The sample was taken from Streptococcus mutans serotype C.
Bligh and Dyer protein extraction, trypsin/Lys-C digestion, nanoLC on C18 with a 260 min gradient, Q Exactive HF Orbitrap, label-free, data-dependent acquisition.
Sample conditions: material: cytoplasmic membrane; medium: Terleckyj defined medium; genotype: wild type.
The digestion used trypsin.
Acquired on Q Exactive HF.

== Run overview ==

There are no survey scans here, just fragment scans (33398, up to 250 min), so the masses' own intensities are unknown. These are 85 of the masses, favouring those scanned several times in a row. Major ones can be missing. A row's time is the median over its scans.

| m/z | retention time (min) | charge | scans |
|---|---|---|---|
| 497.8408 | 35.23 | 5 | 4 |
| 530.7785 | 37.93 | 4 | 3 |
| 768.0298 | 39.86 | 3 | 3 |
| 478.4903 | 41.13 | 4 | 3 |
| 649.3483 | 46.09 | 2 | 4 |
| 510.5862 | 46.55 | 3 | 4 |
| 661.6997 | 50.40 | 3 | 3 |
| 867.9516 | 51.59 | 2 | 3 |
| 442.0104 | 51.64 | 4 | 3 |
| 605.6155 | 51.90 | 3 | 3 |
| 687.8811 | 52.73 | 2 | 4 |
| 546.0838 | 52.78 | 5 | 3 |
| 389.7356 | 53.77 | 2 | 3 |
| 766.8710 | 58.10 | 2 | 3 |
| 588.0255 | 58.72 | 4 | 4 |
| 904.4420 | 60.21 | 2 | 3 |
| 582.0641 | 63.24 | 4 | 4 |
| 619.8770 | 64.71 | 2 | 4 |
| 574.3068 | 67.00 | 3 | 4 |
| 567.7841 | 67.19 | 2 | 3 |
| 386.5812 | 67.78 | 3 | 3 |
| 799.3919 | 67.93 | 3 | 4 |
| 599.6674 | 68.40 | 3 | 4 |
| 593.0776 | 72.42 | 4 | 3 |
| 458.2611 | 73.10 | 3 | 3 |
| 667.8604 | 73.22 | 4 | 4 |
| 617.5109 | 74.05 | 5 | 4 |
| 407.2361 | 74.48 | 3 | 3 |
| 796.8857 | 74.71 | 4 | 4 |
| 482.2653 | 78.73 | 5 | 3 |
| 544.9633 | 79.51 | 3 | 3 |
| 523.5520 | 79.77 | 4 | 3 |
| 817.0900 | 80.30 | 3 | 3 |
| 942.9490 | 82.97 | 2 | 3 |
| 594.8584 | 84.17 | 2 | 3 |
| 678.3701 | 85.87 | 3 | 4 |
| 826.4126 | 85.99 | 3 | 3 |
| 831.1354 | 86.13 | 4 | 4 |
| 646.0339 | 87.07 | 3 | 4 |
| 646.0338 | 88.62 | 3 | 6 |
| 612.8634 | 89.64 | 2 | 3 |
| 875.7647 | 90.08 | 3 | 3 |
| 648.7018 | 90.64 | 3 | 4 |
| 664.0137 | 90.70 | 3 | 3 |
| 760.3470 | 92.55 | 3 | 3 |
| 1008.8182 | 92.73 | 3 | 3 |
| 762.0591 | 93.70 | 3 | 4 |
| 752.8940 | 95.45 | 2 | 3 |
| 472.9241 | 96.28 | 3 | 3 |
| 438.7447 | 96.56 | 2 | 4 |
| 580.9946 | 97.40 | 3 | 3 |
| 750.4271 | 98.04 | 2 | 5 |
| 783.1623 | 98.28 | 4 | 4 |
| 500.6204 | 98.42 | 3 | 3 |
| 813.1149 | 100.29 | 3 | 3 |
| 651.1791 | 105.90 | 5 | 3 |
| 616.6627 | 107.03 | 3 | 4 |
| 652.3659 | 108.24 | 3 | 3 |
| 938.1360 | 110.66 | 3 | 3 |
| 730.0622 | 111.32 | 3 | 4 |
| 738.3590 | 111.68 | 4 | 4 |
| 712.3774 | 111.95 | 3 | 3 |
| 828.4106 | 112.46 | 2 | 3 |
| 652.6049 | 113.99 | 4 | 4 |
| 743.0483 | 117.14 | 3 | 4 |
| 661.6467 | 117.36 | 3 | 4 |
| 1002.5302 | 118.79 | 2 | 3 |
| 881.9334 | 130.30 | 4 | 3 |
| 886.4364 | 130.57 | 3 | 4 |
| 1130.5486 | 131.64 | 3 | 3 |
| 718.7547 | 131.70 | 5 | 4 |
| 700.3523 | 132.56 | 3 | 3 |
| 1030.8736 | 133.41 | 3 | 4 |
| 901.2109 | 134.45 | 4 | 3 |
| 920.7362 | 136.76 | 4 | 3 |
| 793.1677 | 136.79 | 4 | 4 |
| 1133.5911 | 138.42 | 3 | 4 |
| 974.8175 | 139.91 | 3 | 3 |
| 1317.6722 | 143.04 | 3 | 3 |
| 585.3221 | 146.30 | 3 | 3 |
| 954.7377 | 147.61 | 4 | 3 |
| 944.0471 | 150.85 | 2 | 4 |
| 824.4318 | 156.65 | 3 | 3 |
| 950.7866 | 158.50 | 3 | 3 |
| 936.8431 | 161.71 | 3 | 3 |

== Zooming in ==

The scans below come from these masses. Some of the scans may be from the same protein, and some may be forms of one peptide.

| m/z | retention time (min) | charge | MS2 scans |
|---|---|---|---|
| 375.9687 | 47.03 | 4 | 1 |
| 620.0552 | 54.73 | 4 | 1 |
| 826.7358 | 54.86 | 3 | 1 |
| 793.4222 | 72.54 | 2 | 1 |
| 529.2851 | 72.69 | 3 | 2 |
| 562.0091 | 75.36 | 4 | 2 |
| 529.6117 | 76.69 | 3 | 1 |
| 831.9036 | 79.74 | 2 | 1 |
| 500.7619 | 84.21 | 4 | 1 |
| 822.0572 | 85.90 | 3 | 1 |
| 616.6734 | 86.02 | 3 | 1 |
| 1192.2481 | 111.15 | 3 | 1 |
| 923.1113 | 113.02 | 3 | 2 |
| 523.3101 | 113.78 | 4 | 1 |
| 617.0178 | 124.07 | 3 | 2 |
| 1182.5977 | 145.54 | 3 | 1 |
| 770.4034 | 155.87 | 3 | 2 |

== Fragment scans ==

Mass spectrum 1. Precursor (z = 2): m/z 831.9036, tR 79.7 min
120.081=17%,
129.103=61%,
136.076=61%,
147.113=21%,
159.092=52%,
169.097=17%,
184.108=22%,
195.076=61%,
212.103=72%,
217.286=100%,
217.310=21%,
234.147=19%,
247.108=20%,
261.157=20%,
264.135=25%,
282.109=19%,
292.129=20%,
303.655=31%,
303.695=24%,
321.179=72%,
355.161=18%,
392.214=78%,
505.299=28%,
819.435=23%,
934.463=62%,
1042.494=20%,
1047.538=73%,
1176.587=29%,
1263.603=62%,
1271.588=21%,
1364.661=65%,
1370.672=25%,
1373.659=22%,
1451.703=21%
Assignments: 129.103 = y1-H2O | 147.113 = y1 | 159.092 = immonium W | 184.108 = a2 | 195.076 = b2-NH3 | 212.103 = b2 | 234.147 = y2 | 282.109 = b3-NH3 | 321.179 = y3 | 392.214 = y4 | 505.299 = y5 | 819.435 = y7 | 934.463 = y8 | 1047.538 = y9 | 1176.587 = y10 | 1271.588 = b11 | 1364.661 = y12 | 1451.703 = y13
Proposed sequence: NPSTSELDQWLASSK
Posterior probability: 99%
Source protein: N-acetylglucosamine-6-phosphate deacetylase (nagA, A0AAX1K083)

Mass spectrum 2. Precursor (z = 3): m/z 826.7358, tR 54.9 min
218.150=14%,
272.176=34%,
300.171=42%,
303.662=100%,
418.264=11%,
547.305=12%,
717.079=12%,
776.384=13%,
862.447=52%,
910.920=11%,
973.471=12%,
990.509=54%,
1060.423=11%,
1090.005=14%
Assignments: 218.150 = y2 | 272.176 = a2 | 300.171 = b2 | 418.264 = y4 | 547.305 = y5 | 776.384 = b6-H2O | 862.447 = y8 | 910.920 = y16++ | 973.471 = y9-NH3 | 990.509 = y9
Proposed sequence: IWNDKHSYDEAKQSVEESLAK via the M+1 peak
Posterior probability: 55%
Other contenders: IWN(+0.98)DKHSYDEAKQSVEESLAK [35%]
A deamidated peptide is hard to tell from a heavier isotope of the unmodified one.
Source protein: Reductase (SMU_837, Q8DUR6)

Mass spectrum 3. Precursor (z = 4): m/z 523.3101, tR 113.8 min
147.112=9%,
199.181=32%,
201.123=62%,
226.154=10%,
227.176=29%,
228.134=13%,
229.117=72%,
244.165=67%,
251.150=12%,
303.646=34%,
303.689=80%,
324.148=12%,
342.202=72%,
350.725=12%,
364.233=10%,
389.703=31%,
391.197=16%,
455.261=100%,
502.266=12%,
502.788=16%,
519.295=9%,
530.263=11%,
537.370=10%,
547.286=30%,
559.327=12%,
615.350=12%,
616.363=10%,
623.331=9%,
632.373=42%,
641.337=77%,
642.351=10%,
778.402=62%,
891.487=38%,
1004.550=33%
Assignments: 147.112 = y1 | 199.181 = int LL-CO | 201.123 = int LD-CO | 226.154 = b4-H2O++ | 227.176 = int LL | 228.134 = y4++ | 229.117 = int LD | 244.165 = y2 | 251.150 = int IH | 342.202 = int LDL | 364.233 = b6-H2O++ | 389.703 = y6++ | 391.197 = int LNY | 455.261 = y4 | 502.788 = y8++ | 519.295 = int KLNY | 559.327 = y9++ | 615.350 = b5-NH3 | 616.363 = b15+++ | 632.373 = b5 | 641.337 = y5 | 778.402 = y6 | 891.487 = y7 | 1004.550 = y8
Proposed sequence: LKLNYLDLLLIHWPNPK
Posterior probability: 98%
Source protein: Reductase (SMU_837, Q8DUR6)

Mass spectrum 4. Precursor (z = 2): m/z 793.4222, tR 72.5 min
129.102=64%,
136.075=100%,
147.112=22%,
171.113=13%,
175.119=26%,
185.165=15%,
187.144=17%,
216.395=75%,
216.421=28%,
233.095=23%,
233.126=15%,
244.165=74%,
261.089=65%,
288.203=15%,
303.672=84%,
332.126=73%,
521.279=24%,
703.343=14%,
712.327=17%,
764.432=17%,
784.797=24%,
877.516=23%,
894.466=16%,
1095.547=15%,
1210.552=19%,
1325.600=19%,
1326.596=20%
Assignments: 129.102 = y1-H2O | 136.075 = immonium Y | 147.112 = y1 | 233.095 = a2 | 244.165 = y2 | 261.089 = b2 | 332.126 = b3 | 764.432 = y7 | 877.516 = y8
Proposed sequence: MEAYTLINGVHIPK
Posterior probability: 90%
Source protein: Reductase (SMU_837, Q8DUR6)

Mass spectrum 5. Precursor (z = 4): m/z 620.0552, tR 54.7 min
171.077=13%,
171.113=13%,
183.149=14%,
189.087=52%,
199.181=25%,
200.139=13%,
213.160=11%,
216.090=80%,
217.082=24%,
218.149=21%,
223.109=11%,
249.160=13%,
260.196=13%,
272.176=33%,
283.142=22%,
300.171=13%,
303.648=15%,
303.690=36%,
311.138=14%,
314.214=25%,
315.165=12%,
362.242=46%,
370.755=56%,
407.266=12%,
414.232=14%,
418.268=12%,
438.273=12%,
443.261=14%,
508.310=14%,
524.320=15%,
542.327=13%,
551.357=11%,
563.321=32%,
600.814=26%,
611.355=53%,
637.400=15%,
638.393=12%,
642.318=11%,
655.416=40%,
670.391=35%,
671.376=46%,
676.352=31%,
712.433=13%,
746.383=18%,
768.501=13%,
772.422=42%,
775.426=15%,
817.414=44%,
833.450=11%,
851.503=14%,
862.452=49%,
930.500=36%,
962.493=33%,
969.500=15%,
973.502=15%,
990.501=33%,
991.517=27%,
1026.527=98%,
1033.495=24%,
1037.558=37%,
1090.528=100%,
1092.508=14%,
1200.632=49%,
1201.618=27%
Assignments: 218.149 = y2 | 272.176 = a2 | 300.171 = b2 | 418.268 = y4 | 676.352 = y6 | 775.426 = y7 | 862.452 = y8 | 990.501 = y9
Proposed sequence: IWNDKHSYDEAKQSVEESLAK
Posterior probability: 90%
Source protein: Reductase (SMU_837, Q8DUR6)
Another precursor seems to contribute: KADKVLIGGGM(+15.99)TYTFLK/3 at m/z 620.01, with 200.139 = b2 | 260.196 = y2 | 315.165 = b3 | 407.266 = y3 | 443.261 = b4 | 508.310 = y4 | 542.327 = b5 | 655.416 = b6 | 671.376 = y5 | 768.501 = b7 | 772.422 = y6 | 1090.528 = y10

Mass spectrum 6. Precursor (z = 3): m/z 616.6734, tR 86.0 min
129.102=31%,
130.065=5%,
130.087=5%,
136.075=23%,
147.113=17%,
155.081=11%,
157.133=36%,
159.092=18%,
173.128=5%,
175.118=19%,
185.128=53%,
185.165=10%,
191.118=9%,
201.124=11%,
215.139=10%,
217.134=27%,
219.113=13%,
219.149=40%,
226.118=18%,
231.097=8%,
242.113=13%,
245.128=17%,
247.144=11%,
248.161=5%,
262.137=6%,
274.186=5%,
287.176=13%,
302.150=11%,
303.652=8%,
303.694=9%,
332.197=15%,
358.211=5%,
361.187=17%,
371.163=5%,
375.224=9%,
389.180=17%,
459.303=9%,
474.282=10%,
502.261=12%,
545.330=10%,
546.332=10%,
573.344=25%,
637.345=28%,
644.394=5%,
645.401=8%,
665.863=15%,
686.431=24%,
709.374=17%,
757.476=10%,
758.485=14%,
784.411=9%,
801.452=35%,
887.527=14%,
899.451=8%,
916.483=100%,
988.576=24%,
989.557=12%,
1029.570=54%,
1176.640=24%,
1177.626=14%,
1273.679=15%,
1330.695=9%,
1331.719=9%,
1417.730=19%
Assignments: none
Proposed sequence: no peptide assigned

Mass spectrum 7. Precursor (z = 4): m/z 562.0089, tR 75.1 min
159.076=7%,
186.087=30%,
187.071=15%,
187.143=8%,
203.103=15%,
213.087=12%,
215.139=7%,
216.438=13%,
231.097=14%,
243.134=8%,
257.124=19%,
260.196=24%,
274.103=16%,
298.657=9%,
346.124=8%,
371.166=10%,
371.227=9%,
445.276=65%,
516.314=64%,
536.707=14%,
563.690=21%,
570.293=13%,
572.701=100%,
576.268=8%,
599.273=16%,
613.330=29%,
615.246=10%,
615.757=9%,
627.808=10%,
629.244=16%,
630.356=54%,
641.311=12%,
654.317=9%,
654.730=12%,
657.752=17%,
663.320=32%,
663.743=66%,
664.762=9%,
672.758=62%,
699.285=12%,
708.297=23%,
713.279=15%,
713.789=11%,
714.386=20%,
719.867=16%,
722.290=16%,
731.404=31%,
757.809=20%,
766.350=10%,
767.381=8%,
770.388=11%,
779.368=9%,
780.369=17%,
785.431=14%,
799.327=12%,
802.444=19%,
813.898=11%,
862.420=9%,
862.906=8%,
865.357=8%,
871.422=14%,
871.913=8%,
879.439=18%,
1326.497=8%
Assignments: 159.076 = a2 | 187.071 = b2 | 799.327 = b13-H2O++ | 813.898 = y12-H2O++ | 879.439 = y13++
Proposed sequence: EGEGDIC(+57.02)QDC(+57.02)HKWQNLKK
Posterior probability: 60%
Other contenders: another sequence or form [40%]
Source protein: ComF family protein (IGS65_005430, A0AAX1JZS1), if the peptide is right

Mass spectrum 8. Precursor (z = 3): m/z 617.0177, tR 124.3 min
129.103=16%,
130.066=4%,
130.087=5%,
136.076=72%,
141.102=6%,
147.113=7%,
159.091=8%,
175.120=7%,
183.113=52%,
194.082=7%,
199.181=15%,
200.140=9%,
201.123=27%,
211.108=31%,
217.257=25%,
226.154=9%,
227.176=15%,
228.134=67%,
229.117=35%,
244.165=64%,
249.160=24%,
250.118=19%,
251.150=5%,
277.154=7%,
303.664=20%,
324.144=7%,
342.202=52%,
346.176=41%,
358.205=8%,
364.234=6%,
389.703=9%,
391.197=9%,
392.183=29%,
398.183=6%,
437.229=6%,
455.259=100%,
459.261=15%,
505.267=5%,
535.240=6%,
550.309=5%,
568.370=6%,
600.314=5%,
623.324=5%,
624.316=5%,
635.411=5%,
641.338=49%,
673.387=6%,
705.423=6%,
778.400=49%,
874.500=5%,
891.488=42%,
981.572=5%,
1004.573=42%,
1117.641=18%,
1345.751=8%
Compared with scan 3, the neutral mass is about 241.18 Da lighter. Recurring here: that scan's y1, y2, y4, y5, y6, y6++, y7 and y8. Shifted by that mass: that scan's b5 to 391.197 (b3 here).
Assignments: 129.103 = y1-H2O | 130.087 = y1-NH3 | 136.076 = immonium Y | 147.113 = y1 | 159.091 = immonium W | 199.181 = int LL-CO | 200.140 = a2 | 201.123 = int LD-CO | 211.108 = b2-NH3 | 226.154 = y2-H2O | 227.176 = int LL | 228.134 = b2 | 229.117 = int LD | 244.165 = y2 | 249.160 = int YL-CO | 251.150 = int IH | 277.154 = int YL | 324.144 = int HW | 342.202 = int LDL | 358.205 = y3 | 364.234 = int LIH | 389.703 = y6++ | 391.197 = b3 | 392.183 = int YLD | 398.183 = int WPN | 437.229 = int IHW | 455.259 = y4 | 505.267 = int YLDL | 535.240 = int HWPN | 550.309 = int LIHW | 624.316 = y5-NH3 | 641.338 = y5 | 673.387 = y11++ | 778.400 = y6 | 891.488 = y7 | 1004.573 = y8 | 1117.641 = y9 | 1345.751 = y11
Proposed sequence: LNYLDLLLIHWPNPK
Posterior probability: 99%
Source protein: Reductase (SMU_837, Q8DUR6)

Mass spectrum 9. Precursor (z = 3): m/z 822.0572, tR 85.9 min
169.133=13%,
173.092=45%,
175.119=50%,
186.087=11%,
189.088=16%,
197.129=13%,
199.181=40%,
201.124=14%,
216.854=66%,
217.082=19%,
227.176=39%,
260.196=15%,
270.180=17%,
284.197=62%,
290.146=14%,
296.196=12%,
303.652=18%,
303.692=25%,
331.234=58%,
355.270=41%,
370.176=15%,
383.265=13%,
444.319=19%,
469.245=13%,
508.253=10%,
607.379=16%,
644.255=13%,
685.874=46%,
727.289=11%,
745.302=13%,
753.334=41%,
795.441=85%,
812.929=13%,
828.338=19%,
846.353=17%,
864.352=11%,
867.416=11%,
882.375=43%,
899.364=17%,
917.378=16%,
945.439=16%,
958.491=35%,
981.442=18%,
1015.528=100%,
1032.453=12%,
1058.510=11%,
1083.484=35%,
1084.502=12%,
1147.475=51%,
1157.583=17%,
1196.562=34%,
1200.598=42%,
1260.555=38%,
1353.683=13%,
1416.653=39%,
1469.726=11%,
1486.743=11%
Assignments: 173.092 = b2 | 260.196 = y2 | 331.234 = y3 | 444.319 = y4 | 607.379 = y5 | 644.255 = b7-H2O | 745.302 = b8-H2O | 795.441 = y7 | 846.353 = b9-H2O | 864.352 = b9 | 917.378 = b10-H2O | 958.491 = y8 | 1015.528 = y9 | 1200.598 = y11
Proposed sequence: TATSDEGTTALSEGQGYGMYIAIK
Posterior probability: 90%
Source protein: Glucanase (IGS65_001480, A0AAX1K3B2)

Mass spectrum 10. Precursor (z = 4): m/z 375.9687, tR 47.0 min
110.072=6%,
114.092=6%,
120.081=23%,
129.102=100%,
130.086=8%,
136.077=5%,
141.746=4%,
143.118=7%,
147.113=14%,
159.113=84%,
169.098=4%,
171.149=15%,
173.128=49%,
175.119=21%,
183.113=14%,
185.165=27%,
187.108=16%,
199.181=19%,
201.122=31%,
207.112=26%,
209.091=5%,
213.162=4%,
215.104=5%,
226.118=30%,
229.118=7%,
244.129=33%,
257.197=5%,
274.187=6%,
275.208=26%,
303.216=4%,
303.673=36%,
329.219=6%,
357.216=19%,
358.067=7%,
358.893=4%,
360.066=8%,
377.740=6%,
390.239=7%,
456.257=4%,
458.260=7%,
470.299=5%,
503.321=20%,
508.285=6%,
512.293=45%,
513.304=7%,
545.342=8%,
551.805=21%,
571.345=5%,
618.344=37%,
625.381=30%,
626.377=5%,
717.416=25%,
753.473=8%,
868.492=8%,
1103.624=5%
Assignments: 110.072 = immonium H | 120.081 = immonium F | 175.119 = y1 | 185.165 = a2 | 213.162 = b2 | 274.187 = y2 | 357.216 = int DKI | 508.285 = y8++ | 512.293 = y4 | 551.805 = y9++ | 625.381 = y5 | 753.473 = y6 | 868.492 = y7
Proposed sequence: VLSVSFDKIHTVR
Posterior probability: 99%
Source protein: Response regulator transcription factor (IGS65_003190, A0AAX1K479)

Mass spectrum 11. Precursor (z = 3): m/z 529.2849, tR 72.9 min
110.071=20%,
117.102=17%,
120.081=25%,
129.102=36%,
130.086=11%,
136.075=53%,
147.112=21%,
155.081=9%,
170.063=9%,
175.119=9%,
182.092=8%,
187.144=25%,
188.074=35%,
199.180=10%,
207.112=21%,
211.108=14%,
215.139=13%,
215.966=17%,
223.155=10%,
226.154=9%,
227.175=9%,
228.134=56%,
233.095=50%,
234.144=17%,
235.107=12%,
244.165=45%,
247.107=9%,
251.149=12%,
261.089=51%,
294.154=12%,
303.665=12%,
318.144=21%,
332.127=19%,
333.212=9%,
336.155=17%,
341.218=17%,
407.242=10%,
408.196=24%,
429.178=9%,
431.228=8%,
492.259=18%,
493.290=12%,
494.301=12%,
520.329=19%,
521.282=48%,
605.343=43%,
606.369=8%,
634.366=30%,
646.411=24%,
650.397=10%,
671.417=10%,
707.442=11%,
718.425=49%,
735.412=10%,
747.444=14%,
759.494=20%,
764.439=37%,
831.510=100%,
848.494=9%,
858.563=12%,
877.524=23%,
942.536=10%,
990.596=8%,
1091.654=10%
Same neutral mass as scan 4, at another charge and at about the same time. Shared peaks include that scan's b2, b3, y1, y2, y7 and y8.
Assignments: 110.071 = immonium H | 129.102 = y1-H2O | 130.086 = y1-NH3 | 136.075 = immonium Y | 147.112 = y1 | 226.154 = y2-H2O | 233.095 = a2 | 244.165 = y2 | 261.089 = b2 | 294.154 = int GVH | 318.144 = int AYT-H2O | 332.127 = b3 | 336.155 = int AYT | 407.242 = int GVHI | 408.196 = int NGVH | 650.397 = y6 | 764.439 = y7 | 877.524 = y8 | 1091.654 = y10
Proposed sequence: MEAYTLINGVHIPK
Posterior probability: 99%
Source protein: Reductase (SMU_837, Q8DUR6)
Another precursor seems to contribute: VQLILVMSR/2 at m/z 529.82, with 175.119 = y1 | 228.134 = b2 | 341.218 = b3 | 492.259 = y4 | 605.343 = y5 | 718.425 = y6 | 831.510 = y7

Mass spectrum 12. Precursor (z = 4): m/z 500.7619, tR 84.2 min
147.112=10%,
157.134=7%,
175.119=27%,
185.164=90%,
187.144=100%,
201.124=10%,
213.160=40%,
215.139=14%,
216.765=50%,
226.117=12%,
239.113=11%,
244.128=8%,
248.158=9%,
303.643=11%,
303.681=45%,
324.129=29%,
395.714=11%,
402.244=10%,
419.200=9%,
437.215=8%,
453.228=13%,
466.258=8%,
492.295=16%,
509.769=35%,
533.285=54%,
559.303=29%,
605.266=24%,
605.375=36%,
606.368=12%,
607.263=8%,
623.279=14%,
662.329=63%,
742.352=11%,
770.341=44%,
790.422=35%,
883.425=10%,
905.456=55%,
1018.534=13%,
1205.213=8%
Assignments: 175.119 = y1 | 185.164 = int IV-CO | 213.160 = int IV | 244.128 = int DK | 324.129 = b3 | 395.714 = y6++ | 402.244 = y3 | 419.200 = b4-H2O | 437.215 = b4 | 453.228 = y7++ | 509.769 = y8++ | 533.285 = y4 | 559.303 = y9++ | 605.266 = b6-H2O | 623.279 = b6 | 662.329 = y5 | 742.352 = a7 | 770.341 = b7 | 790.422 = y6 | 883.425 = b8 | 905.456 = y7 | 1018.534 = y8
Proposed sequence: EGHLADFIVLDKEMNLR
Posterior probability: 99%
Source protein: N-acetylglucosamine-6-phosphate deacetylase (nagA, A0AAX1K083)

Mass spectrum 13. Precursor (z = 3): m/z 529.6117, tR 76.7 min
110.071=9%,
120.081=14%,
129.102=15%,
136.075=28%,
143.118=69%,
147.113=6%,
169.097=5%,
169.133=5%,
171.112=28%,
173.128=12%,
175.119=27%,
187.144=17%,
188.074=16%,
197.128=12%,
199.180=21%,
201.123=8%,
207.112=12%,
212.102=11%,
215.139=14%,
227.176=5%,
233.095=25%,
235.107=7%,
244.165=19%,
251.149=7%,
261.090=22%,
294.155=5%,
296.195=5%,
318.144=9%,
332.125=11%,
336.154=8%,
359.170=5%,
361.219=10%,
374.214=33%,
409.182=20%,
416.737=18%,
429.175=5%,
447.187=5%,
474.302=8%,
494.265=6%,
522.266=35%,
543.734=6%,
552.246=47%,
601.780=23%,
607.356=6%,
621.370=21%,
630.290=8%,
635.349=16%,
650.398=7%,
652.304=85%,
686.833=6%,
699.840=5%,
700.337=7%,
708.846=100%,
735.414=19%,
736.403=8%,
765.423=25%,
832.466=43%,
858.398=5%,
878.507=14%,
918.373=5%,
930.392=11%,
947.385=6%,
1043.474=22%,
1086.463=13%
Compared with scan 11, this peptide measures about 0.98 Da heavier. The peaks in common include that scan's b2, b3, y1, y2 and y6. Shifted by that mass: scan 11's y7 to 765.423, y8 to 878.507.
Assignments: 110.071 = immonium H | 129.102 = y1-H2O | 136.075 = immonium Y | 147.113 = y1 | 233.095 = a2 | 244.165 = y2 | 261.090 = b2 | 332.125 = b3 | 650.398 = y6 | 765.423 = y7 | 878.507 = y8
Proposed sequence: MEAYTLIN(+0.98)GVHIPK
Posterior probability: 90%
Source protein: Reductase (SMU_837, Q8DUR6)

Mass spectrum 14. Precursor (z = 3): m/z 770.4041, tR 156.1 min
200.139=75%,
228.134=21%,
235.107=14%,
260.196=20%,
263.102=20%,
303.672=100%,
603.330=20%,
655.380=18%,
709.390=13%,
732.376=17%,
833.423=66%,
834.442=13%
Assignments: 200.139 = a2 | 228.134 = b2 | 235.107 = int FD-CO | 260.196 = y2 | 263.102 = int FD | 603.330 = y5 | 655.380 = b6 | 709.390 = b7-NH3 | 732.376 = y6 | 833.423 = y7
Proposed sequence: NILSNLAIFDFDLTEDDILK
Posterior probability: 90%
Source protein: Reductase (SMU_837, Q8DUR6)

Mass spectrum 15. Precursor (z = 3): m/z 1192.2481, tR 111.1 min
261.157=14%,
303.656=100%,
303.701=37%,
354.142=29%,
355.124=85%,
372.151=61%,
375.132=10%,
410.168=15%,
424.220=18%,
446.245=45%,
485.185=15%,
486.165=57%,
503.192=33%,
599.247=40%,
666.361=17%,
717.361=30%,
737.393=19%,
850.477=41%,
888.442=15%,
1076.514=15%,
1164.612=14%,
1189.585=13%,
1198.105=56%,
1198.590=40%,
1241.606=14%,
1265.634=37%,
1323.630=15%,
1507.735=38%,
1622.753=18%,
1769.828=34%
Assignments: 261.157 = y2 | 354.142 = b3-H2O | 355.124 = b3-NH3 | 372.151 = b3 | 375.132 = int NEM | 424.220 = y3 | 485.185 = b4-H2O | 486.165 = b4-NH3 | 503.192 = b4 | 599.247 = b5-NH3 | 666.361 = y5 | 737.393 = y6 | 850.477 = y7 | 1164.612 = y10 | 1189.585 = y22-NH3++ | 1198.105 = y22++ | 1241.606 = y23++ | 1265.634 = y11 | 1507.735 = y13 | 1622.753 = y14 | 1769.828 = y15
Proposed sequence: QNEMILEAYSPLGTGSIFDNQTAQDLANKYNK via the M+1 peak
Posterior probability: 90%
Source protein: Reductase (SMU_837, Q8DUR6)

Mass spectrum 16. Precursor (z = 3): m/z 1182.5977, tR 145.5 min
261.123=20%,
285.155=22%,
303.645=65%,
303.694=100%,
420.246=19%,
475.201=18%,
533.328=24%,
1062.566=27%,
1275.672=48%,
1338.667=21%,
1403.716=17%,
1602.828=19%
Assignments: 261.123 = int PY | 285.155 = b3 | 420.246 = y4 | 533.328 = y5 | 1062.566 = y10 | 1275.672 = y12 | 1338.667 = b12 | 1602.828 = y15
Proposed sequence: NAVSTIFQSYNLLPYMTAQQNVETALDISSVK
Posterior probability: 90%
Source protein: ABC transporter ATP-binding protein (IGS65_002780, A0AAX1K4P6)

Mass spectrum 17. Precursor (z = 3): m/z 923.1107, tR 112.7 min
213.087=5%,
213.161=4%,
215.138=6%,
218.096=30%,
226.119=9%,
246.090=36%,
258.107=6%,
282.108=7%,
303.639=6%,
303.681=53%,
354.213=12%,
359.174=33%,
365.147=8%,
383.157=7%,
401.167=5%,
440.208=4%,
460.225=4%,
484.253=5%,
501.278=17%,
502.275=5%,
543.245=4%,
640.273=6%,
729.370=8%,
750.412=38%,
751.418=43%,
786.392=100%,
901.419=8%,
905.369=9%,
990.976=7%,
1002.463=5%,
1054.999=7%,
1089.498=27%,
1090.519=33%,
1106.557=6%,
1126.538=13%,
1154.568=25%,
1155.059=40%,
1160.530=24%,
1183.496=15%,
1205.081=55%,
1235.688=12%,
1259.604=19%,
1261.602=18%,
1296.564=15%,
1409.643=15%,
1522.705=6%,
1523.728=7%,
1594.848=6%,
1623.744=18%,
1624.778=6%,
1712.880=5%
Assignments: none
Proposed sequence: no peptide assigned

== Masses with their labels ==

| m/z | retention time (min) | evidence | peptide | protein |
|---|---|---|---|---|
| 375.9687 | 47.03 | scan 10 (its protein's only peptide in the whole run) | VLSVSFDKIHTVR | Response regulator transcription factor (A0AAX1K479) (rests on one peptide) |
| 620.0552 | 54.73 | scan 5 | IWNDKHSYDEAKQSVEESLAK | Reductase (Q8DUR6) |
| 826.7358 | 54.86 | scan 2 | IWNDKHSYDEAKQSVEESLAK via the M+1 peak (uncertain) | Reductase (Q8DUR6) |
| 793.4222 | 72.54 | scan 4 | MEAYTLINGVHIPK | Reductase (Q8DUR6) |
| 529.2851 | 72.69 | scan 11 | MEAYTLINGVHIPK | Reductase (Q8DUR6) |
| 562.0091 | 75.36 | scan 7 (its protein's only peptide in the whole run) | EGEGDIC(+57.02)QDC(+57.02)HKWQNLKK (uncertain) | ComF family protein (A0AAX1JZS1), if the peptide is right (rests on one peptide) |
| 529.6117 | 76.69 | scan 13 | MEAYTLIN(+0.98)GVHIPK | Reductase (Q8DUR6) |
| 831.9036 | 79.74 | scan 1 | NPSTSELDQWLASSK | nagA |
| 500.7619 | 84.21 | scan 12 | EGHLADFIVLDKEMNLR | nagA |
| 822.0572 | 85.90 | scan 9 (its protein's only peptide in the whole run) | TATSDEGTTALSEGQGYGMYIAIK | Glucanase (A0AAX1K3B2) (rests on one peptide) |
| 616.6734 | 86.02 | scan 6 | unassigned | - |
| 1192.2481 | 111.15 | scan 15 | QNEMILEAYSPLGTGSIFDNQTAQDLANKYNK via the M+1 peak | Reductase (Q8DUR6) |
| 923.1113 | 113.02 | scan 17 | unassigned | - |
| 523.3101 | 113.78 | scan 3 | LKLNYLDLLLIHWPNPK | Reductase (Q8DUR6) |
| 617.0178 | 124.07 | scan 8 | LNYLDLLLIHWPNPK | Reductase (Q8DUR6) |
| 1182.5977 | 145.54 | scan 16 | NAVSTIFQSYNLLPYMTAQQNVETALDISSVK | ABC transporter ATP-binding protein (A0AAX1K4P6) |
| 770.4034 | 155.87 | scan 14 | NILSNLAIFDFDLTEDDILK | Reductase (Q8DUR6) |

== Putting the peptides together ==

- Scans 1 and 12: 2 peptides of N-acetylglucosamine-6-phosphate deacetylase (nagA, A0AAX1K083). These scans cover residues 155-169 and 363-379 of its 392 residues.
- Scans 2, 3, 4, 5, 8, 11, 13, 14 and 15: 6 peptides of Reductase (SMU_837, Q8DUR6). These scans cover residues 1-14, 75-112, 186-217 and 243-262 of its 280 residues.